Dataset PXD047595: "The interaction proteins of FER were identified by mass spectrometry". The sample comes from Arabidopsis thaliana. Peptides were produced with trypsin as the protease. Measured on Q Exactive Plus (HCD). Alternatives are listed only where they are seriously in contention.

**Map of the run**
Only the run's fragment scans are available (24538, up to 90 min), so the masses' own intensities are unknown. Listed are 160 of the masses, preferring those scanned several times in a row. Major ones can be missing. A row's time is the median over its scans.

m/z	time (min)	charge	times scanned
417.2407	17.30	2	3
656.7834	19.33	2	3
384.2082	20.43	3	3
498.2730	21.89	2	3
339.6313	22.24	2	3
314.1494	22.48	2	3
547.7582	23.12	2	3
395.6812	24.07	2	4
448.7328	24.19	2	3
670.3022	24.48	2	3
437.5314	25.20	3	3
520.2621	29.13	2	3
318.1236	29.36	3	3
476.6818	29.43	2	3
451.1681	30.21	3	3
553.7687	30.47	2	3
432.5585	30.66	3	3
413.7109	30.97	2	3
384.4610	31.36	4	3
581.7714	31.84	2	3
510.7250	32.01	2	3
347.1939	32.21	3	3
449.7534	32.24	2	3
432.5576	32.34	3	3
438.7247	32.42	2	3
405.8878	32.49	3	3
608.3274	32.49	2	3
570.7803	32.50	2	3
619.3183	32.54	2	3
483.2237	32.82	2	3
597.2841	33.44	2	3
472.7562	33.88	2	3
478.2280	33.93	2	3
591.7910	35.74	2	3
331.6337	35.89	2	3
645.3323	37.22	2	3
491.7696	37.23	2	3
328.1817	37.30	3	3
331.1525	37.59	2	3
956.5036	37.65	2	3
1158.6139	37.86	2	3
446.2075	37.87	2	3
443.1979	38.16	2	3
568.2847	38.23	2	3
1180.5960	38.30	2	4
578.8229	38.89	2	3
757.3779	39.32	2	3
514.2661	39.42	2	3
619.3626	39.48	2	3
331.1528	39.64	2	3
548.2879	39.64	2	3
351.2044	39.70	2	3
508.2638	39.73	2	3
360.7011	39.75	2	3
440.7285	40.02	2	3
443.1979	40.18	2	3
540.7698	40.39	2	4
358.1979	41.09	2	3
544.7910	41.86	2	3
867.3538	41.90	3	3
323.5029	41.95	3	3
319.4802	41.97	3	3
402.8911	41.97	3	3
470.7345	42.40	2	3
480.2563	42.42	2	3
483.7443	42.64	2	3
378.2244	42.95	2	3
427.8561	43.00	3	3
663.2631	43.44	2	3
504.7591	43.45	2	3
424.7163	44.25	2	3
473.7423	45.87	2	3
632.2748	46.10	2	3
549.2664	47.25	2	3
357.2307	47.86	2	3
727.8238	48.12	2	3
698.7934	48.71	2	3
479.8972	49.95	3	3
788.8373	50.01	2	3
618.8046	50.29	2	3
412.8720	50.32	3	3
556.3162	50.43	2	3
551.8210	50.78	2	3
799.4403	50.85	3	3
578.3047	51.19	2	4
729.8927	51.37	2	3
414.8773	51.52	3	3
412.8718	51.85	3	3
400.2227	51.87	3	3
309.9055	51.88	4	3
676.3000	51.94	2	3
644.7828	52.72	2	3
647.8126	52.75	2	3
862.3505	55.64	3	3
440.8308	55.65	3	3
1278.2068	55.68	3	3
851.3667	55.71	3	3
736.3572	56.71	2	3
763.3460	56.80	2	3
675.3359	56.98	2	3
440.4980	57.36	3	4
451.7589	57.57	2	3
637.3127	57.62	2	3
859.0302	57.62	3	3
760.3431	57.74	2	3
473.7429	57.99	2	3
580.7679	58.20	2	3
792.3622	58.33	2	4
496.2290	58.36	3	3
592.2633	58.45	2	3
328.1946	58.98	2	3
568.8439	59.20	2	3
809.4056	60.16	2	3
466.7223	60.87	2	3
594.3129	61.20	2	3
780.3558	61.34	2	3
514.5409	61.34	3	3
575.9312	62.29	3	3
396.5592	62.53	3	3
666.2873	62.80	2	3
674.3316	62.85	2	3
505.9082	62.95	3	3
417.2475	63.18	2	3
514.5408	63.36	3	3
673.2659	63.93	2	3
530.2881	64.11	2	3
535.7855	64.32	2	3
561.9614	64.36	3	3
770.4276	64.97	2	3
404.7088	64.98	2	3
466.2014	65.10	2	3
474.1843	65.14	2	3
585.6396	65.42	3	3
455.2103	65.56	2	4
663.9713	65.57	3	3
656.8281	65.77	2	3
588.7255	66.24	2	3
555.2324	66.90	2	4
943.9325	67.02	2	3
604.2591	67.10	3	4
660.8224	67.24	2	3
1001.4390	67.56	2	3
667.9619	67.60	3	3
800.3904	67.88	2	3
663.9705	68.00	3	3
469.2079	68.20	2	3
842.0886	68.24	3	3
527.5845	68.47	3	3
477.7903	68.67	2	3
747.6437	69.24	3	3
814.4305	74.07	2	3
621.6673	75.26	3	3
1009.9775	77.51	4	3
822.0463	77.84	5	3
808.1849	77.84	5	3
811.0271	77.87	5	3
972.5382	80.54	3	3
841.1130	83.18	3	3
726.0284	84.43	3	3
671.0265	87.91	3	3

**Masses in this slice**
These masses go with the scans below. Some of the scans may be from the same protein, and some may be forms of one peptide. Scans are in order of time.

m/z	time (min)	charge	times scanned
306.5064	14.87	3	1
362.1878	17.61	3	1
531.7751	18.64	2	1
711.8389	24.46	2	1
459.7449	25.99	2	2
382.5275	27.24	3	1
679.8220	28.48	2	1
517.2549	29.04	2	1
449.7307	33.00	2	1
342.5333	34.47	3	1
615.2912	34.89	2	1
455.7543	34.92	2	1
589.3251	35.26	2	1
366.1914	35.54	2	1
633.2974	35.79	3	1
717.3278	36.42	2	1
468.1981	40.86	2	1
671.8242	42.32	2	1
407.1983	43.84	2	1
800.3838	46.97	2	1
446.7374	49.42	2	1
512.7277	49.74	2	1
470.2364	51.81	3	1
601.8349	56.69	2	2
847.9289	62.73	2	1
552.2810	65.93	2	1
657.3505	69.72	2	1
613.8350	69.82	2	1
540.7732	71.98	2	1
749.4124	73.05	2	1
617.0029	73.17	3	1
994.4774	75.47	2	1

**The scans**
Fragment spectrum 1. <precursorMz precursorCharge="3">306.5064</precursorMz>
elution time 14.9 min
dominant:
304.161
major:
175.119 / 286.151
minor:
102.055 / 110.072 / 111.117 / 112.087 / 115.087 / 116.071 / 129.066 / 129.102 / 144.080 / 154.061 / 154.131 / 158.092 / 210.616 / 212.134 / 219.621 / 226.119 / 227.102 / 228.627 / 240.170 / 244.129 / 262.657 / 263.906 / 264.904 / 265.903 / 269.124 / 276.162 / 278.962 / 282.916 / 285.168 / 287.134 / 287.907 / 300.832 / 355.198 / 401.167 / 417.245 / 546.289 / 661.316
Suggested sequence: KKDEIER, almost certain, 99%
Source protein: Small ribosomal subunit protein uS7y (RPS5B, P51427) (or a close relative)
Identified fragments:
* 304.161 = y2
* 175.119 = y1
* 286.151 = y2-H2O
* 417.245 = y3
* 129.102 = b2^2+
* 287.134 = y2-NH3
* 102.055 = immonium E
* 355.198 = b3-NH3
* 240.170 = b2-NH3
* 661.316 = y5
* 300.832 = precursor-NH3^3+
* 158.092 = y1-NH3
* 546.289 = y4
* 112.087 = immonium R-NH3
* 244.129 = internal-KD

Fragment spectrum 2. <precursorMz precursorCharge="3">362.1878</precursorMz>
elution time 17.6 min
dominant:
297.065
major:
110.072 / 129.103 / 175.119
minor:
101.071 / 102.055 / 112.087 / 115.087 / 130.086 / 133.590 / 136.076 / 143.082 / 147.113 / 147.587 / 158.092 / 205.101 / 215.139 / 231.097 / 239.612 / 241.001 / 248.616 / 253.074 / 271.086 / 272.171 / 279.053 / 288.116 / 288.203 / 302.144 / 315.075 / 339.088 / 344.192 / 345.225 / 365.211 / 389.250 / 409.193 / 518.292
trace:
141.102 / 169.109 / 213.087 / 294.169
Suggested sequence: RHDSAETIR, almost certain, 99%
Source protein: ATPase 1, plasma membrane-type (AHA1, P20649) (or a close relative)
Identified fragments:
* 110.072 = immonium H
* 175.119 = y1
* 102.055 = immonium E
* 288.203 = y2
* 205.101 = b3^2+
* 389.250 = y3
* 248.616 = b4^2+
* 158.092 = y1-NH3
* 239.612 = b4-H2O^2+
* 112.087 = immonium R-NH3
* 518.292 = y4
* 288.116 = internal-SAE
* 409.193 = b3
* 147.587 = b2^2+
* 294.169 = b2

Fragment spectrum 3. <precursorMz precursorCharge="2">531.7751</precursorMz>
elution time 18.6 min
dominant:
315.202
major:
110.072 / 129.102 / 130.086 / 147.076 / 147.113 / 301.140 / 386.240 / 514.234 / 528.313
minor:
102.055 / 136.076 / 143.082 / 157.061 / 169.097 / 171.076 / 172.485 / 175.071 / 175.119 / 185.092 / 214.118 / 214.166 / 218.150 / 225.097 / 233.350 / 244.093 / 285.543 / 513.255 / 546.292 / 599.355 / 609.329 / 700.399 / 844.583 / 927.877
Suggested sequence: SSSTTAAAAPAK, almost certain, 99%
Source protein: Photosystem I reaction center subunit IV B, chloroplastic (PSAE2, Q9S714)
Identified fragments:
* 315.202 = y3
* 147.113 = y1
* 129.102 = y1-H2O
* 528.313 = y6
* 147.076 = a2
* 130.086 = y1-NH3
* 386.240 = y4
* 175.071 = b2
* 599.355 = y7
* 700.399 = y8
* 214.118 = internal-AAA
* 143.082 = internal-AA
* 244.093 = b3-H2O
* 169.097 = internal-AP
* 157.061 = b2-H2O
* 218.150 = y2

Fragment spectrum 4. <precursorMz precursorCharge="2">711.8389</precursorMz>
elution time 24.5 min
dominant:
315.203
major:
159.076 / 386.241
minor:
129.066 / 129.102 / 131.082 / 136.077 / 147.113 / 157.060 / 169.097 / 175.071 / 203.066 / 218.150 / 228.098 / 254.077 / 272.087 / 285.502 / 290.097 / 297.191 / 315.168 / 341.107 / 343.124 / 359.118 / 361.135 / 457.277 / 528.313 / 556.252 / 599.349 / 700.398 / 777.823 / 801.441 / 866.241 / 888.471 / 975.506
Relative to scan 3, this peptide measures about 360.13 Da heavier. The peaks in common include that scan's y1, y2, y3, y4, y6, y7 and y8.
Suggested sequence: ASSDSSSTTAAAAPAK, almost certain, 99%
Source protein: Photosystem I reaction center subunit IV B, chloroplastic (PSAE2, Q9S714)
Identified fragments:
* 315.203 = y3
* 386.241 = y4
* 159.076 = b2
* 147.113 = y1
* 888.471 = y10
* 272.087 = internal-SSD-H2O
* 203.066 = internal-SD
* 528.313 = y6
* 129.102 = y1-H2O
* 457.277 = y5
* 228.098 = b3-H2O
* 801.441 = y9
* 131.082 = a2
* 290.097 = internal-SSD
* 157.060 = internal-SS-H2O
* 975.506 = y11
* 700.398 = y8
* 175.071 = internal-SS
* 169.097 = internal-AP
* 343.124 = b4-H2O
* 599.349 = y7
* 361.135 = b4
* 315.168 = internal-TAAA
* 297.191 = y3-H2O
* 218.150 = y2

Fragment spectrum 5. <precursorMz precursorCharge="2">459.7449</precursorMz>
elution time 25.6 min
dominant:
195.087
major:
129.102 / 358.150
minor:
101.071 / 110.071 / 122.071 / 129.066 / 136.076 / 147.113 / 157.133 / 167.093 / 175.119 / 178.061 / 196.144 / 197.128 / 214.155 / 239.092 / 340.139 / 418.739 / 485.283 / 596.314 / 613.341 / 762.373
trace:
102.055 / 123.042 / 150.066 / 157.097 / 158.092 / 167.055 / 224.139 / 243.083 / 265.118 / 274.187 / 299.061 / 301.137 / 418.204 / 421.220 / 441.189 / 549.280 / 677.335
Suggested sequence: QIQQM[+15.9949]VR, highly likely, 90%
Source protein: V-type proton ATPase subunit E1 (VHA-E1, Q39258) (or a close relative)
Identified fragments:
* 613.341 = y5-CH4SO
* 175.119 = y1
* 485.283 = y4-CH4SO
* 101.071 = a1
* 214.155 = a2
* 549.280 = y4
* 224.139 = b2-H2O
* 421.220 = y3
* 677.335 = y5
* 158.092 = y1-NH3
* 274.187 = y2

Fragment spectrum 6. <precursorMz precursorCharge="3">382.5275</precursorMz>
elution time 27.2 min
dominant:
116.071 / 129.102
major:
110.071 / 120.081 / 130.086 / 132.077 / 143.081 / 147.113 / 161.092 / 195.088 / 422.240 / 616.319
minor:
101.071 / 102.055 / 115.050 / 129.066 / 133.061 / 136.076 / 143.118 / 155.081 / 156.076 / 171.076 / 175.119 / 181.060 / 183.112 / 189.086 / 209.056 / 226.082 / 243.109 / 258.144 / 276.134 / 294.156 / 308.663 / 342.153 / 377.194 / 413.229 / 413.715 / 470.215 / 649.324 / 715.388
Suggested sequence: STNQVGHFQK, almost certain, 99%
Source protein: ATPase 1, plasma membrane-type (AHA1, P20649) (or a close relative)
Identified fragments:
* 129.102 = y1-H2O
* 110.071 = immonium H
* 161.092 = a2
* 147.113 = y1
* 130.086 = y1-NH3
* 616.319 = y5
* 422.240 = y3
* 120.081 = immonium F
* 189.086 = b2
* 342.153 = internal-GHF
* 101.071 = immonium Q
* 715.388 = y6
* 294.156 = internal-VGH
* 258.144 = y2-NH3
* 308.663 = y5^2+
* 171.076 = b2-H2O
* 413.715 = y7-NH3^2+
* 470.215 = internal-GHFQ

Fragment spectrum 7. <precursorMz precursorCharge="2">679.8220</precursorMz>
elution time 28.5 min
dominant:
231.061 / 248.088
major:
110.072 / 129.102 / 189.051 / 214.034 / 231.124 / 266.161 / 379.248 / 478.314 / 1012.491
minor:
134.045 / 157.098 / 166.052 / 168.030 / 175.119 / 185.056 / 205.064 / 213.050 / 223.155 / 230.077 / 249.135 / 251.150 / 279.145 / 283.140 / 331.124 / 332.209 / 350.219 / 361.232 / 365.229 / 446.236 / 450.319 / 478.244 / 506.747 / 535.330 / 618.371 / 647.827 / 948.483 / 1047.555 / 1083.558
Suggested sequence: KHIVGM[+15.9949]TGDGVND, almost certain, 99%
Source protein: ATPase 1, plasma membrane-type (AHA1, P20649) (or a close relative)
Identified fragments:
* 248.088 = y2
* 231.061 = y2-NH3
* 129.102 = internal-VG-CO
* 379.248 = b3
* 110.072 = immonium H
* 1012.491 = b10
* 266.161 = b2
* 478.314 = b4
* 230.077 = y2-H2O
* 647.827 = precursor-CH4SO^2+
* 251.150 = internal-HI
* 361.232 = b3-H2O
* 157.098 = internal-VG
* 1047.555 = b11-CH4SO
* 506.747 = b10^2+
* 618.371 = b6-CH4SO
* 205.064 = internal-GM[+15.9949]
* 350.219 = internal-HIV
* 134.045 = y1
* 249.135 = b2-NH3
* 450.319 = a4
* 331.124 = internal-TGDG
* 535.330 = b5
* 223.155 = internal-HI-CO

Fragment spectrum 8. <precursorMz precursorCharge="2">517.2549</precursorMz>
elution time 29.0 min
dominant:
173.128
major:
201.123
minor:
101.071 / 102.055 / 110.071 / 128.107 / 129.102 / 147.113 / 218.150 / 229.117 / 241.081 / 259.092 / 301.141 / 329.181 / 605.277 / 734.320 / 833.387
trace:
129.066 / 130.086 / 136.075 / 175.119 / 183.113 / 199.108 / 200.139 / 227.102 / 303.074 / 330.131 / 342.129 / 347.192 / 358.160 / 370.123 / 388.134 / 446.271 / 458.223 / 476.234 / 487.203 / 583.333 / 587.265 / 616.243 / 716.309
Suggested sequence: TVVEEEEAK, almost certain, 99%
Source protein: Glutathione S-transferase F7 (GSTF7, Q9SRY5) (or a close relative)
Identified fragments:
* 173.128 = a2
* 201.123 = b2
* 833.387 = y7
* 129.102 = y1-H2O
* 218.150 = y2
* 734.320 = y6
* 259.092 = internal-EE
* 147.113 = y1
* 605.277 = y5
* 241.081 = internal-EE-H2O
* 229.117 = internal-VE
* 329.181 = y3-H2O
* 102.055 = immonium E
* 476.234 = y4
* 370.123 = internal-EEE-H2O
* 358.160 = internal-VEE
* 388.134 = internal-EEE
* 347.192 = y3
* 130.086 = y1-NH3
* 487.203 = internal-VEEE
* 716.309 = y6-H2O
* 330.131 = internal-EEA
* 587.265 = y5-H2O
* 458.223 = y4-H2O
* 183.113 = b2-H2O
* 200.139 = y2-H2O

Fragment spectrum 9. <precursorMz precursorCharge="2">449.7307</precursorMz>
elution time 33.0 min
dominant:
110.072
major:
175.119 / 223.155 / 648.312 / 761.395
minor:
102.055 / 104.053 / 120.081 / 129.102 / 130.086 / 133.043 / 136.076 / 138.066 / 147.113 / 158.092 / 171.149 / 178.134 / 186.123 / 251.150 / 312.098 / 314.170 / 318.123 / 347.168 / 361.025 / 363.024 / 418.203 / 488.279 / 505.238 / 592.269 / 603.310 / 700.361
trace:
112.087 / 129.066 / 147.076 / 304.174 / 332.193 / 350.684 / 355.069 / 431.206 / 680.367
Suggested sequence: HLAELC[+57.0215]R, about even, 45% / HLAEIC[+57.0215]R, about even, 45%
Source protein: Metal transporter Nramp2 (NRAMP2, Q9C6B2) (or a close relative)
Identified fragments (top candidate):
* 110.072 = immonium H
* 648.312 = y5
* 223.155 = a2
* 175.119 = y1
* 761.395 = y6
* 251.150 = b2
* 318.123 = y2-NH3
* 158.092 = y1-NH3
* 102.055 = immonium E
* 314.170 = internal-LAE
* 133.043 = immonium C(cam)
* 112.087 = immonium R-NH3
* 304.174 = b3-H2O
* 431.206 = y3-NH3

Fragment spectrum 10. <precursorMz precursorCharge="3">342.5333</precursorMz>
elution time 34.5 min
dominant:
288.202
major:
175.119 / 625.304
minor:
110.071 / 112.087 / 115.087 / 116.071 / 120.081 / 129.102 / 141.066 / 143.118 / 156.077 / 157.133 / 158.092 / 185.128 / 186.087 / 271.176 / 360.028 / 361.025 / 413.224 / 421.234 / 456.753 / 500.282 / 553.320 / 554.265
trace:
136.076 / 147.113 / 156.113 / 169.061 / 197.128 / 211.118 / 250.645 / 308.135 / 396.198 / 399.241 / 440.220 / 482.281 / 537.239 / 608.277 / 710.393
Suggested sequence: LANARPDLR, almost certain, 99%
Source protein: ATPase 1, plasma membrane-type (AHA1, P20649)
Identified fragments:
* 288.202 = y2
* 175.119 = y1
* 157.133 = a2
* 456.753 = y8^2+
* 500.282 = y4
* 158.092 = y1-NH3
* 186.087 = internal-AN
* 421.234 = y7^2+
* 271.176 = a3
* 112.087 = immonium R-NH3
* 413.224 = internal-ANAR
* 185.128 = b2
* 710.393 = y6-NH3
* 250.645 = y4^2+

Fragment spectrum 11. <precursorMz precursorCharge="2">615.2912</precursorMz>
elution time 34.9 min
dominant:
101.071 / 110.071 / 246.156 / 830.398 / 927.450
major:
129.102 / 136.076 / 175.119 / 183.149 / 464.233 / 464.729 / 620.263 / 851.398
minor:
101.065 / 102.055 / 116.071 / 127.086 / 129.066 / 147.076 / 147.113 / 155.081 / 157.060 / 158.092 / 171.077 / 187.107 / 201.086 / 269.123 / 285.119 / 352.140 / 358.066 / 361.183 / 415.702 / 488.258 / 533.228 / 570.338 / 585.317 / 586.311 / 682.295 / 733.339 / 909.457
Suggested sequence: SSQPPLSGDDAR, almost certain, 99%
Source protein: Probable pterin-4-alpha-carbinolamine dehydratase, chloroplastic (ATP1, Q9LU63)
Identified fragments:
* 101.071 = immonium Q
* 246.156 = y2
* 830.398 = y8
* 927.450 = y9
* 175.119 = y1
* 464.233 = y9^2+
* 620.263 = y6
* 415.702 = y8^2+
* 733.339 = y7
* 157.060 = b2-H2O
* 158.092 = y1-NH3
* 285.119 = b3-H2O
* 147.076 = a2
* 533.228 = y5
* 361.183 = y3

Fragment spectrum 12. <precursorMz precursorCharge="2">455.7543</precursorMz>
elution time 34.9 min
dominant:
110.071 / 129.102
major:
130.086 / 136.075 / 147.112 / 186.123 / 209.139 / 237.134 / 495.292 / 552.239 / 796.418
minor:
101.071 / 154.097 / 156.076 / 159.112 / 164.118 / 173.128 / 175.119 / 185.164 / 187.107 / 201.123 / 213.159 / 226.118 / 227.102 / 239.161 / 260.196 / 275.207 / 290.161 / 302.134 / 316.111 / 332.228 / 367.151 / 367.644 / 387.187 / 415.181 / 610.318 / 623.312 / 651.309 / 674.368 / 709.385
Suggested sequence: HVAEDVLK, almost certain, 99%
Source protein: Glutamate--cysteine ligase, chloroplastic (GSH1, P46309)
Identified fragments:
* 110.071 = immonium H
* 129.102 = y1-H2O
* 209.139 = a2
* 147.112 = y1
* 130.086 = y1-NH3
* 237.134 = b2
* 552.239 = b5
* 260.196 = y2
* 316.111 = internal-AED
* 415.181 = internal-VAED
* 651.309 = b6
* 623.312 = a6
* 674.368 = y6
* 290.161 = b3-H2O

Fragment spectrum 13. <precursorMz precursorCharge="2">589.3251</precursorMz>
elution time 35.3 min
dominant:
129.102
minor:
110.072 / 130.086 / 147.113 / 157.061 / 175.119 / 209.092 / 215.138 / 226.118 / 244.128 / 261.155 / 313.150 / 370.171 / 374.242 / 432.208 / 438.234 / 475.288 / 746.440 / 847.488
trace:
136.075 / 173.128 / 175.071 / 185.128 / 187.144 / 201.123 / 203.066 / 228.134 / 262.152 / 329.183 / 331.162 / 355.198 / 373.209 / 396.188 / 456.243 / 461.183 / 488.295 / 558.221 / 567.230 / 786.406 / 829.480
Suggested sequence: SDKTGTLTLNK, almost certain, 99%
Source protein: ATPase 1, plasma membrane-type (AHA1, P20649) (or a close relative)
Identified fragments:
* 129.102 = y1-H2O
* 261.155 = y2
* 244.128 = y2-NH3
* 147.113 = y1
* 847.488 = y8
* 746.440 = y7
* 130.086 = y1-NH3
* 475.288 = y4
* 374.242 = y3
* 432.208 = b4
* 313.150 = b3-H2O
* 488.295 = y9^2+
* 829.480 = y8-H2O
* 203.066 = b2
* 175.071 = a2
* 786.406 = b8-H2O
* 373.209 = internal-TGTL
* 329.183 = internal-TLN
* 331.162 = b3

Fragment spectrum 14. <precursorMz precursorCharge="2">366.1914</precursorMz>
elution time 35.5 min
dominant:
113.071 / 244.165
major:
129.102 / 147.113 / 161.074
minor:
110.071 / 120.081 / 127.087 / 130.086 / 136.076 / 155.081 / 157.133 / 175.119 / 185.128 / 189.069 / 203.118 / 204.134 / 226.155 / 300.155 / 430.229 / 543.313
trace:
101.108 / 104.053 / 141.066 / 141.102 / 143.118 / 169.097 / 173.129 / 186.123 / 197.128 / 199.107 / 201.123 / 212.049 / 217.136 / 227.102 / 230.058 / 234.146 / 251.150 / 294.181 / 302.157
Suggested sequence: GMLADPK, highly likely, 95%
Source protein: ATPase 1, plasma membrane-type (AHA1, P20649) (or a close relative)
Identified fragments:
* 244.165 = y2
* 129.102 = y1-H2O
* 147.113 = y1
* 161.074 = a2
* 226.155 = y2-H2O
* 130.086 = y1-NH3
* 189.069 = b2
* 543.313 = y5
* 430.229 = y4
* 300.155 = internal-LAD
* 101.108 = immonium K
* 104.053 = immonium M

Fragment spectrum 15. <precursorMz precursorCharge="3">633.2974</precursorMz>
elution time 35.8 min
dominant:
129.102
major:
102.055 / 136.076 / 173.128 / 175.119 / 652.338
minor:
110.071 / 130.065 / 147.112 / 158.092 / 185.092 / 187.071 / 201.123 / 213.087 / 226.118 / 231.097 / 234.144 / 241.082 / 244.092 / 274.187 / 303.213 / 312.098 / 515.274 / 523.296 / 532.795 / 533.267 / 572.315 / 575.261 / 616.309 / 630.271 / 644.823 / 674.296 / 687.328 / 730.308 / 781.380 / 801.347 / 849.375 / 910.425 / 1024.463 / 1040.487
Suggested sequence: SLKGETEENEEEGYKR, almost certain, 99%
Source protein: Monooxygenase 2 (MO2, O81816)
Identified fragments:
* 173.128 = a2
* 175.119 = y1
* 102.055 = immonium E
* 136.076 = immonium Y
* 652.338 = y5
* 523.296 = y4
* 781.380 = y6
* 231.097 = internal-ET
* 910.425 = y7
* 187.071 = internal-GE
* 849.375 = y14^2+
* 244.092 = internal-EN
* 1024.463 = y8
* 515.274 = b5
* 201.123 = b2
* 303.213 = y2
* 213.087 = internal-ET-H2O
* 158.092 = y1-NH3

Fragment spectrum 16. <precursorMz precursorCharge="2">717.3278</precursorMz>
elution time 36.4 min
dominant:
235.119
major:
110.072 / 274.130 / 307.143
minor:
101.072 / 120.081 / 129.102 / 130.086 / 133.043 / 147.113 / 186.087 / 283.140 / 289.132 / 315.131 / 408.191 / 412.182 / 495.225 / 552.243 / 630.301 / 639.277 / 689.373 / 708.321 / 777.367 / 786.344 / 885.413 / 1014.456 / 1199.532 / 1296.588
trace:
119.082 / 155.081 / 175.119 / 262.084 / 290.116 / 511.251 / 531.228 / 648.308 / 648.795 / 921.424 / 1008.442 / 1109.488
Suggested sequence: HPGQEVFSGSTC[+57.0215]K, almost certain, 99%
Source protein: ATPase 1, plasma membrane-type (AHA1, P20649) (or a close relative)
Identified fragments:
* 235.119 = b2
* 110.072 = immonium H
* 307.143 = y2
* 274.130 = b3-H2O
* 708.321 = precursor-H2O^2+
* 786.344 = y7
* 639.277 = y6
* 129.102 = y1-H2O
* 147.113 = y1
* 133.043 = immonium C(cam)
* 412.182 = internal-PGQE
* 552.243 = y5
* 1199.532 = y11
* 283.140 = internal-PGQ
* 130.086 = y1-NH3
* 408.191 = y3
* 885.413 = y8
* 120.081 = immonium F
* 289.132 = y2-H2O
* 630.301 = b6-H2O
* 101.072 = immonium Q
* 1296.588 = y12
* 186.087 = internal-GQ
* 495.225 = y4
* 1014.456 = y9
* 315.131 = internal-GQE
* 777.367 = b7-H2O
* 511.251 = internal-PGQEV
* 648.795 = y12^2+
* 648.308 = b6
* 921.424 = b9-H2O
* 262.084 = internal-TC[+57.0215]
* 531.228 = b5-H2O
* 155.081 = internal-PG
* 290.116 = y2-NH3

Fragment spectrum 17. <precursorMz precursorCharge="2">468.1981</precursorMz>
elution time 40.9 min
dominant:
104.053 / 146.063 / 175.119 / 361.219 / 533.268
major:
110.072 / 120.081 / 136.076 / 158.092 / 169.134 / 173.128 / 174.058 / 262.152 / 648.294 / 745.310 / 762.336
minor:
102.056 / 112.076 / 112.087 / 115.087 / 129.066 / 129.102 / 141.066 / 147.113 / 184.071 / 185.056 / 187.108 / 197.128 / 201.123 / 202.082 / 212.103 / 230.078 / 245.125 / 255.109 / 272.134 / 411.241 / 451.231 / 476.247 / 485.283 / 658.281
Suggested sequence: [+42.0106]-MNDGDVSR, almost certain, 99%
Source protein: V-type proton ATPase subunit E1 (VHA-E1, Q39258)
Identified fragments:
* 533.268 = y5
* 146.063 = a1
* 104.053 = immonium M
* 175.119 = y1
* 361.219 = y3
* 262.152 = y2
* 762.336 = y7
* 174.058 = b1
* 648.294 = y6
* 745.310 = y7-NH3
* 158.092 = y1-NH3
* 245.125 = y2-NH3
* 112.087 = immonium R-NH3
* 187.108 = internal-VS
* 230.078 = internal-ND
* 476.247 = y4
* 202.082 = internal-ND-CO

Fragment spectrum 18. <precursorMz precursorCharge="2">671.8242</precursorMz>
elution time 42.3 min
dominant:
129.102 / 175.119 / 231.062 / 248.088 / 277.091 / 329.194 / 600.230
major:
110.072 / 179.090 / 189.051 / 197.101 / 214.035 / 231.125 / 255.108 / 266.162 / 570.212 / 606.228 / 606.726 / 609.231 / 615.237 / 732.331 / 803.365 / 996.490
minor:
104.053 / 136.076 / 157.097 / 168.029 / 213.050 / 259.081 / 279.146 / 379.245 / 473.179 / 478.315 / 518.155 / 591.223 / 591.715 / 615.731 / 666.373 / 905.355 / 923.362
Compared with scan 7, this peptide measures about 16.00 Da lighter. Shared peaks include that scan's b2, b3, b4 and y2. Moved by the same mass: that scan's b10 to 996.490.
Suggested sequence: KHIVGMTGDGVND, almost certain, 99%
Source protein: ATPase 1, plasma membrane-type (AHA1, P20649) (or a close relative)
Identified fragments:
* 248.088 = y2
* 231.062 = y2-NH3
* 996.490 = b10
* 266.162 = b2
* 110.072 = immonium H
* 478.315 = b4
* 666.373 = b6
* 379.245 = b3
* 104.053 = immonium M

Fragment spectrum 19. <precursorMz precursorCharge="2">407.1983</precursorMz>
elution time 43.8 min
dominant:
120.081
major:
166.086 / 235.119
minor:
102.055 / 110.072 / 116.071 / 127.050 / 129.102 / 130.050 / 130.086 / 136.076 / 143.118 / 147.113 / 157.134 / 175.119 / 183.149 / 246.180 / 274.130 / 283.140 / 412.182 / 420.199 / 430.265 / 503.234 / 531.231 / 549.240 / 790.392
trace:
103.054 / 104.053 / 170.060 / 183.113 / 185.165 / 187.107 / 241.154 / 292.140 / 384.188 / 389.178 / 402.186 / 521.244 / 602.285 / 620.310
Suggested sequence: HPGQEVF, highly likely, 95%
Source protein: ATPase 1, plasma membrane-type (AHA1, P20649) (or a close relative)
Identified fragments:
* 120.081 = immonium F
* 235.119 = b2
* 166.086 = y1
* 110.072 = immonium H
* 531.231 = b5-H2O
* 549.240 = b5
* 274.130 = b3-H2O
* 412.182 = internal-PGQE
* 102.055 = immonium E
* 283.140 = internal-PGQ
* 420.199 = b4
* 521.244 = a5
* 402.186 = b4-H2O
* 292.140 = b3

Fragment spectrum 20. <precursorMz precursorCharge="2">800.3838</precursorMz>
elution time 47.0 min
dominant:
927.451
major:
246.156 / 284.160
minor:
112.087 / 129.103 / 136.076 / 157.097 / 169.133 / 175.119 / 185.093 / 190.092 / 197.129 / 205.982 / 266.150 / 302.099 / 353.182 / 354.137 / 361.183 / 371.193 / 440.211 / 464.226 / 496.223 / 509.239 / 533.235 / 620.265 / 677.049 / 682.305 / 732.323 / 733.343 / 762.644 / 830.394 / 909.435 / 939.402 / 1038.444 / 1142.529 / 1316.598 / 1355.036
Relative to scan 11, the neutral mass is about 370.19 Da heavier. Recurring here: that scan's y2, y3, y5, y6, y7, y8, y9 and y9^2+.
Suggested sequence: SPVSSSQPPLSGDDAR, almost certain, 99%
Source protein: Probable pterin-4-alpha-carbinolamine dehydratase, chloroplastic (ATP1, Q9LU63)
Identified fragments:
* 927.451 = y9
* 246.156 = y2
* 284.160 = b3
* 185.093 = b2
* 157.097 = a2
* 830.394 = y8
* 266.150 = b3-H2O
* 361.183 = y3
* 302.099 = internal-DDA
* 353.182 = b4-H2O
* 1142.529 = y11
* 169.133 = internal-PV-CO
* 371.193 = b4
* 620.265 = y6
* 175.119 = y1
* 1316.598 = y13
* 197.129 = internal-PV
* 909.435 = y9-H2O
* 440.211 = b5-H2O
* 464.226 = y9^2+
* 533.235 = y5
* 733.343 = y7
* 112.087 = immonium R-NH3

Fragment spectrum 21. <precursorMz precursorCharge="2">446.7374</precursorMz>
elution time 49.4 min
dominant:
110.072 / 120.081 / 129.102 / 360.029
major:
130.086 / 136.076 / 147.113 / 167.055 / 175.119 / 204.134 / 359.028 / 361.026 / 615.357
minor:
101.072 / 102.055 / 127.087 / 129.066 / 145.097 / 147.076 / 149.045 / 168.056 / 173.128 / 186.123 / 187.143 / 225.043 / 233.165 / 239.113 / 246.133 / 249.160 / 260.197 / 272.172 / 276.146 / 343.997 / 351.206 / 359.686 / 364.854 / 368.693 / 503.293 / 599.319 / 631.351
Suggested sequence: GVHTFFGK, almost certain, 99%
Source protein: ATPase 1, plasma membrane-type (AHA1, P20649) (or a close relative)
Identified fragments:
* 120.081 = immonium F
* 110.072 = immonium H
* 129.102 = a2
* 147.113 = y1
* 130.086 = y1-NH3
* 204.134 = y2
* 351.206 = y3
* 239.113 = internal-HT
* 599.319 = y5
* 276.146 = b3-H2O
* 359.686 = y6-H2O^2+
* 186.123 = y2-H2O
* 368.693 = y6^2+

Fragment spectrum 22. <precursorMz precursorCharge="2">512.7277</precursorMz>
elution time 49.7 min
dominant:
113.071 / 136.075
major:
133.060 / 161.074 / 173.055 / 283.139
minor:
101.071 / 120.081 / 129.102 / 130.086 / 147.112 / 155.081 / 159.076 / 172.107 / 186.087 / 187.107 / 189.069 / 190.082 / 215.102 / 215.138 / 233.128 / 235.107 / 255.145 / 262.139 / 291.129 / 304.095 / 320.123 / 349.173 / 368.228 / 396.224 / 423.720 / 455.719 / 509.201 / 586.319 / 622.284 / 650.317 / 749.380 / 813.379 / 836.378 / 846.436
Suggested sequence: GMDVLC[+57.0215]SDK, almost certain, 99%
Source protein: ATPase 1, plasma membrane-type (AHA1, P20649) (or a close relative)
Identified fragments:
* 161.074 = a2
* 509.201 = y4
* 622.284 = y5
* 189.069 = b2
* 147.112 = y1
* 129.102 = y1-H2O
* 836.378 = y7
* 304.095 = b3
* 349.173 = y3
* 130.086 = y1-NH3
* 262.139 = y2

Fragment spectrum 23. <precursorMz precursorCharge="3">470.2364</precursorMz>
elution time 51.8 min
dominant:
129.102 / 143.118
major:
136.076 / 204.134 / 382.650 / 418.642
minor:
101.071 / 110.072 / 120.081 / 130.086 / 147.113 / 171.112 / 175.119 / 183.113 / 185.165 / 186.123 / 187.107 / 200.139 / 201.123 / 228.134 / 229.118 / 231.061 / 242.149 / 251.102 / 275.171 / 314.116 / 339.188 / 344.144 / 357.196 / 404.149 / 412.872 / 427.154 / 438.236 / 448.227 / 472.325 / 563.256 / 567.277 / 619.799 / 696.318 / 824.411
Suggested sequence: AVLDDAKEEYAGK, almost certain, 99%
Source protein: V-type proton ATPase subunit E1 (VHA-E1, Q39258)
Identified fragments:
* 143.118 = a2
* 129.102 = y1-H2O
* 136.076 = immonium Y
* 204.134 = y2
* 696.318 = y6
* 171.112 = b2
* 147.113 = y1
* 130.086 = y1-NH3
* 201.123 = internal-LD-CO
* 344.144 = internal-LDD
* 275.171 = y3
* 448.227 = y8^2+
* 187.107 = y2-NH3
* 229.118 = internal-LD
* 438.236 = y4
* 824.411 = y7
* 563.256 = y10^2+
* 186.123 = y2-H2O
* 200.139 = internal-AK
* 357.196 = b7^2+
* 567.277 = y5
* 231.061 = internal-DD
* 619.799 = y11^2+

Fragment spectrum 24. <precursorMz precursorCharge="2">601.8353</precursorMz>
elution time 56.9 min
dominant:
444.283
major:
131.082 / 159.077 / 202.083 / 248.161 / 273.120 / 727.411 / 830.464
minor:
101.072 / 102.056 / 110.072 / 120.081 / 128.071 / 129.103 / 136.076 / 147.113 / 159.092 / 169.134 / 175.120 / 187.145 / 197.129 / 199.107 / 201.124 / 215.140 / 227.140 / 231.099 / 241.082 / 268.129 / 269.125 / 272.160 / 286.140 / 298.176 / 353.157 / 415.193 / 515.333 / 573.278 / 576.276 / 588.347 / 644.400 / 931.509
Suggested sequence: SALTGESLPVTK, almost certain, 99%
Source protein: ATPase 1, plasma membrane-type (AHA1, P20649) (or a close relative)
Identified fragments:
* 444.283 = y4
* 159.077 = b2
* 131.082 = a2
* 248.161 = y2
* 830.464 = y8
* 298.176 = internal-SLP
* 931.509 = y9
* 129.103 = y1-H2O
* 644.400 = y6
* 272.160 = b3
* 147.113 = y1
* 102.056 = immonium E

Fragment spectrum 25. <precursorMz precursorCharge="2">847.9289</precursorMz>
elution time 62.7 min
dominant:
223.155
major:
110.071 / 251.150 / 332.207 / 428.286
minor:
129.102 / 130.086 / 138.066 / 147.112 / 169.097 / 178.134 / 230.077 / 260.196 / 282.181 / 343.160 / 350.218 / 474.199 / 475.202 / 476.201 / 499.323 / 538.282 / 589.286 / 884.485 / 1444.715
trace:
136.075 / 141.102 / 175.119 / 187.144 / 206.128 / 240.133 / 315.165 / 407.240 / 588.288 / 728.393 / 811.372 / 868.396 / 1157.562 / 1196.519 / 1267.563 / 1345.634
Suggested sequence: HIVGMTGDGVNDAPALK, almost certain, 99%
Source protein: ATPase 1, plasma membrane-type (AHA1, P20649) (or a close relative)
Identified fragments:
* 223.155 = a2
* 110.071 = immonium H
* 251.150 = b2
* 428.286 = y4
* 332.207 = b3-H2O
* 499.323 = y5
* 260.196 = y2
* 147.112 = y1
* 129.102 = y1-H2O
* 169.097 = internal-AP
* 230.077 = internal-ND
* 1444.715 = y15
* 350.218 = b3
* 884.485 = y9
* 282.181 = internal-PAL
* 130.086 = y1-NH3
* 538.282 = b5
* 407.240 = b4
* 141.102 = internal-AP-CO
* 1345.634 = y14
* 240.133 = internal-APA
* 728.393 = y7
* 868.396 = b9
* 1267.563 = b13
* 811.372 = b8

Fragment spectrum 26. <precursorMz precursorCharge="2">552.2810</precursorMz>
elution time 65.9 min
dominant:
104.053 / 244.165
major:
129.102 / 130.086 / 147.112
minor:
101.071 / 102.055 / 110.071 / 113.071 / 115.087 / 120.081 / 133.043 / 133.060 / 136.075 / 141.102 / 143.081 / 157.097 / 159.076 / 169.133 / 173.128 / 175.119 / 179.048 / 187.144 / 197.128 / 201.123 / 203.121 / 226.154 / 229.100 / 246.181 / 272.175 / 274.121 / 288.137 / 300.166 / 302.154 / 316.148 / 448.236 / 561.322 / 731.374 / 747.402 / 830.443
Suggested sequence: AAMVGMLADPK, almost certain, 99%
Source protein: ATPase 1, plasma membrane-type (AHA1, P20649) (or a close relative)
Identified fragments:
* 244.165 = y2
* 104.053 = immonium M
* 129.102 = y1-H2O
* 130.086 = y1-NH3
* 147.112 = y1
* 731.374 = y7
* 226.154 = y2-H2O
* 274.121 = b3
* 115.087 = a2
* 143.081 = b2
* 830.443 = y8
* 288.137 = internal-MVG
* 157.097 = internal-VG
* 302.154 = internal-AMV

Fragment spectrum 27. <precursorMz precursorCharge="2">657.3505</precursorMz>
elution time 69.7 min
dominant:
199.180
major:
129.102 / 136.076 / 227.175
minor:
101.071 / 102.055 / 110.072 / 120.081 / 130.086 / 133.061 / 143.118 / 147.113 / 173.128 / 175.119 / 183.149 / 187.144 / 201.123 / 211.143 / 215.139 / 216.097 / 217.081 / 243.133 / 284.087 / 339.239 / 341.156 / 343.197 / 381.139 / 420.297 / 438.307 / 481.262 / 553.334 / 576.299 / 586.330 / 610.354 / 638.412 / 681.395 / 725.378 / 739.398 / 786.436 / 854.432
Suggested sequence: LLEGDPLKVDQS, more likely than not, 75%
Source protein: ATPase 1, plasma membrane-type (AHA1, P20649) (or a close relative), if the peptide is right
Identified fragments:
* 199.180 = a2
* 227.175 = b2
* 786.436 = y7
* 339.239 = internal-PLK
* 438.307 = internal-PLKV
* 576.299 = y5
* 101.071 = immonium Q
* 553.334 = internal-PLKVD
* 102.055 = immonium E
* 216.097 = y2-H2O
* 681.395 = internal-PLKVDQ
* 217.081 = y2-NH3
* 343.197 = internal-KVD

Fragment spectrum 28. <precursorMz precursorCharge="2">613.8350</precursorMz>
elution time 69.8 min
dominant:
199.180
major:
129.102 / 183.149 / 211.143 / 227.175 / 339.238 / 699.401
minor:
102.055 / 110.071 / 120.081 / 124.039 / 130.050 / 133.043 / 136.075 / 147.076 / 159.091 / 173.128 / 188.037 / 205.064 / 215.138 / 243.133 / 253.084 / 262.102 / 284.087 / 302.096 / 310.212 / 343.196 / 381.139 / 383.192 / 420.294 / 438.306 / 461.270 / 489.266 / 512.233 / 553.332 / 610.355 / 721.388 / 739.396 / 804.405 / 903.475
Suggested sequence: LLEGDPLKVDQ, almost certain, 99%
Source protein: ATPase 1, plasma membrane-type (AHA1, P20649) (or a close relative)
Identified fragments:
* 199.180 = a2
* 227.175 = b2
* 699.401 = y6
* 339.238 = internal-PLK
* 489.266 = y4
* 438.306 = internal-PLKV
* 553.332 = internal-PLKVD
* 130.050 = y1-NH3
* 147.076 = y1
* 262.102 = y2
* 284.087 = internal-EGD-H2O
* 102.055 = immonium E
* 343.196 = internal-KVD
* 302.096 = internal-EGD
* 383.192 = internal-GDPL

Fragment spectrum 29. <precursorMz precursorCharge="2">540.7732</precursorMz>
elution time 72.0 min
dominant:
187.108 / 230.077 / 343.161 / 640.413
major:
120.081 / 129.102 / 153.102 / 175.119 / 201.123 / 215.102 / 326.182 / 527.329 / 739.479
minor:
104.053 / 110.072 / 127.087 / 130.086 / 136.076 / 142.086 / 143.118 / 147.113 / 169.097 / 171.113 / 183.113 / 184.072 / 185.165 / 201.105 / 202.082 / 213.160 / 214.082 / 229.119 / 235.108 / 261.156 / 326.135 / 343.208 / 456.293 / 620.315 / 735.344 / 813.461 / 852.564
Suggested sequence: EVLAEMFNK, more likely than not, 65%
Source protein: Vesicle-associated protein 1-3 (PVA13, Q84WW5), if the peptide is right
Identified fragments:
* 120.081 = immonium F
* 129.102 = y1-H2O
* 201.123 = a2
* 147.113 = y1
* 130.086 = y1-NH3
* 104.053 = immonium M
* 261.156 = y2
* 229.119 = b2

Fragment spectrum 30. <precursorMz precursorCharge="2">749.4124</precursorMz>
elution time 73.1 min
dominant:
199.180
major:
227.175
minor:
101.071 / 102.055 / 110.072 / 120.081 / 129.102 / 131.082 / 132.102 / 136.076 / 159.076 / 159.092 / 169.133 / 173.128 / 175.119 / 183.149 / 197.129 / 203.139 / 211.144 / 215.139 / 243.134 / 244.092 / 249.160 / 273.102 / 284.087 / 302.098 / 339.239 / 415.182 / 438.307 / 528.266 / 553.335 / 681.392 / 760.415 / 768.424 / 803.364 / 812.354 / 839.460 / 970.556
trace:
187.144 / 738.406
Against scan 28, the neutral mass is about 271.15 Da heavier. Shared peaks include scan 28's b2. Moved by the same mass: that scan's y4 to 760.415 (y7 here), y6 to 970.556 (y9 here).
Suggested sequence: LLEGDPLKVDQSAL, more likely than not, 75%
Source protein: ATPase 1, plasma membrane-type (AHA1, P20649) (or a close relative), if the peptide is right
Identified fragments:
* 199.180 = a2
* 227.175 = b2
* 970.556 = y9
* 132.102 = y1
* 339.239 = internal-PLK
* 159.076 = internal-SA
* 215.139 = internal-LE-CO
* 243.134 = internal-LE
* 101.071 = immonium Q
* 284.087 = internal-EGD-H2O
* 302.098 = internal-EGD
* 553.335 = internal-PLKVD
* 203.139 = y2
* 438.307 = internal-PLKV
* 211.144 = internal-PL
* 183.149 = internal-PL-CO
* 681.392 = internal-PLKVDQ
* 415.182 = internal-LEGD
* 528.266 = b5
* 131.082 = internal-SA-CO
* 244.092 = internal-DQ
* 102.055 = immonium E
* 760.415 = y7
* 738.406 = b7

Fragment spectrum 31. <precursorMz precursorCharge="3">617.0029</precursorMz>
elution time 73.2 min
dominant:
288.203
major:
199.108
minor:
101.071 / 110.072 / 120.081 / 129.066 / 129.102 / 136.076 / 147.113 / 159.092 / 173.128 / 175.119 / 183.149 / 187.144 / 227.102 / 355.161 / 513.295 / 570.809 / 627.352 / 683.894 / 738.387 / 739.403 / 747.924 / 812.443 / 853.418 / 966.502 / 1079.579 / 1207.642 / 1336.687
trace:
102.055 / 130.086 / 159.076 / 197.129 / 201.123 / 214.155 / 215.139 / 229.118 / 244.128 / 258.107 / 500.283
Against scan 10, this peptide measures about 823.41 Da heavier. The peaks in common include scan 10's y1, y2 and y4.
Suggested sequence: GAPEQILDLANARPDLR, almost certain, 99%
Source protein: ATPase 1, plasma membrane-type (AHA1, P20649)
Identified fragments:
* 288.203 = y2
* 199.108 = internal-PE-CO
* 227.102 = internal-PE
* 355.161 = b4
* 513.295 = y9^2+
* 175.119 = y1
* 101.071 = a2
* 627.352 = y11^2+
* 739.403 = y13-NH3^2+
* 812.443 = y14^2+
* 683.894 = y12^2+
* 747.924 = y13^2+
* 570.809 = y10^2+
* 129.066 = b2
* 201.123 = internal-LD-CO
* 258.107 = internal-EQ
* 102.055 = immonium E
* 500.283 = y4
* 229.118 = internal-LD

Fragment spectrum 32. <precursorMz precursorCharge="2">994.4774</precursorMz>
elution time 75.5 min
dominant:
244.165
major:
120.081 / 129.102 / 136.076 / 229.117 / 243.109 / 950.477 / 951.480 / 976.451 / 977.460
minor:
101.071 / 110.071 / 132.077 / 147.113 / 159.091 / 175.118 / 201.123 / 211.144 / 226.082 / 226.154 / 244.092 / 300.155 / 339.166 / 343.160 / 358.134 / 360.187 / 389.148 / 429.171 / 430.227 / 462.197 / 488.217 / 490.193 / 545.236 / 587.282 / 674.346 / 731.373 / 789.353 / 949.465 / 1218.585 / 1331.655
Compared with scan 26, the neutral mass is about 884.39 Da heavier. Recurring here: scan 26's y1, y2 and y7.
Suggested sequence: VENQDAIDAAMVGMLADPK, almost certain, 99%
Source protein: ATPase 1, plasma membrane-type (AHA1, P20649) (or a close relative)
Identified fragments:
* 244.165 = y2
* 129.102 = y1-H2O
* 229.117 = b2
* 201.123 = a2
* 358.134 = internal-NQD
* 731.373 = y7
* 147.113 = y1
* 1218.585 = y12
* 226.154 = y2-H2O
* 429.171 = internal-NQDA
* 300.155 = internal-DAI
* 430.227 = y4
* 101.071 = immonium Q
* 389.148 = internal-DAAM
* 343.160 = b3
* 674.346 = y6
* 1331.655 = y13

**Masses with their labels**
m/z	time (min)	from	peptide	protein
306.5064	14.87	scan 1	KKDEIER	RPS5B (or a close relative)
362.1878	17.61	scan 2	RHDSAETIR	AHA1 (or a close relative)
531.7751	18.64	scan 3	SSSTTAAAAPAK	PSAE2
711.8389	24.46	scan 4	ASSDSSSTTAAAAPAK	PSAE2
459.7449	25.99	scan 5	QIQQM[+15.9949]VR	VHA-E1 (or a close relative)
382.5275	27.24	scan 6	STNQVGHFQK	AHA1 (or a close relative)
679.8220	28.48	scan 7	KHIVGM[+15.9949]TGDGVND	AHA1 (or a close relative)
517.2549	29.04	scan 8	TVVEEEEAK	GSTF7 (or a close relative)
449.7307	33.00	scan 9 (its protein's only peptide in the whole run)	HLAELC[+57.0215]R (I or L uncertain)	NRAMP2 (or a close relative) (rests on one peptide)
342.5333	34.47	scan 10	LANARPDLR	AHA1
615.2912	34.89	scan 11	SSQPPLSGDDAR	ATP1
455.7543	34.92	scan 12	HVAEDVLK	GSH1
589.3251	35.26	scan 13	SDKTGTLTLNK	AHA1 (or a close relative)
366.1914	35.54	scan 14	GMLADPK	AHA1 (or a close relative)
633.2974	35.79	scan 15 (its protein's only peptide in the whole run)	SLKGETEENEEEGYKR	MO2 (rests on one peptide)
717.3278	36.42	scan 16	HPGQEVFSGSTC[+57.0215]K	AHA1 (or a close relative)
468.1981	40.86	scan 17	[+42.0106]-MNDGDVSR	VHA-E1
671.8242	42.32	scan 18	KHIVGMTGDGVND	AHA1 (or a close relative)
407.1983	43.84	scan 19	HPGQEVF	AHA1 (or a close relative)
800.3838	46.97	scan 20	SPVSSSQPPLSGDDAR	ATP1
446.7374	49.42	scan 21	GVHTFFGK	AHA1 (or a close relative)
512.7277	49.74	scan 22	GMDVLC[+57.0215]SDK	AHA1 (or a close relative)
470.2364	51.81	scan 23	AVLDDAKEEYAGK	VHA-E1
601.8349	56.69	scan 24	SALTGESLPVTK	AHA1 (or a close relative)
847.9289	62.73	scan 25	HIVGMTGDGVNDAPALK	AHA1 (or a close relative)
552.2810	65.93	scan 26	AAMVGMLADPK	AHA1 (or a close relative)
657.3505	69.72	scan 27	LLEGDPLKVDQS (uncertain)	AHA1 (or a close relative), if the peptide is right
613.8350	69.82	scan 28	LLEGDPLKVDQ	AHA1 (or a close relative)
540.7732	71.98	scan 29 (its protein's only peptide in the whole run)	EVLAEMFNK (uncertain)	PVA13, if the peptide is right (rests on one peptide)
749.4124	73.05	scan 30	LLEGDPLKVDQSAL (uncertain)	AHA1 (or a close relative), if the peptide is right
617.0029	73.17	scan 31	GAPEQILDLANARPDLR	AHA1
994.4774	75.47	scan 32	VENQDAIDAAMVGMLADPK	AHA1 (or a close relative)

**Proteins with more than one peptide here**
- Scans 2, 6, 7, 10, 13, 14, 16, 18, 19, 21, 22, 24, 25, 26, 28, 31 and 32: 16 peptides of ATPase 1, plasma membrane-type (AHA1, P20649). These scans cover residues 168-203, 215-222, 229-238, 322-338, 368-386, 424-440, 490-498 and 580-597 of its 949 residues. 14 of the peptides could also come from a close relative. Scans 27 and 30 may belong here too.
- Scans 3 and 4: 2 peptides of Photosystem I reaction center subunit IV B, chloroplastic (PSAE2, Q9S714). These scans cover residues 56-71 of its 145 residues.
- Scans 5, 17 and 23: 3 peptides of V-type proton ATPase subunit E1 (VHA-E1, Q39258). These scans cover residues 1-15 and 144-156 of its 230 residues. 1 of the peptides could also come from a close relative.
- Scans 11 and 20: 2 peptides of Probable pterin-4-alpha-carbinolamine dehydratase, chloroplastic (ATP1, Q9LU63). These scans cover residues 105-120 of its 220 residues.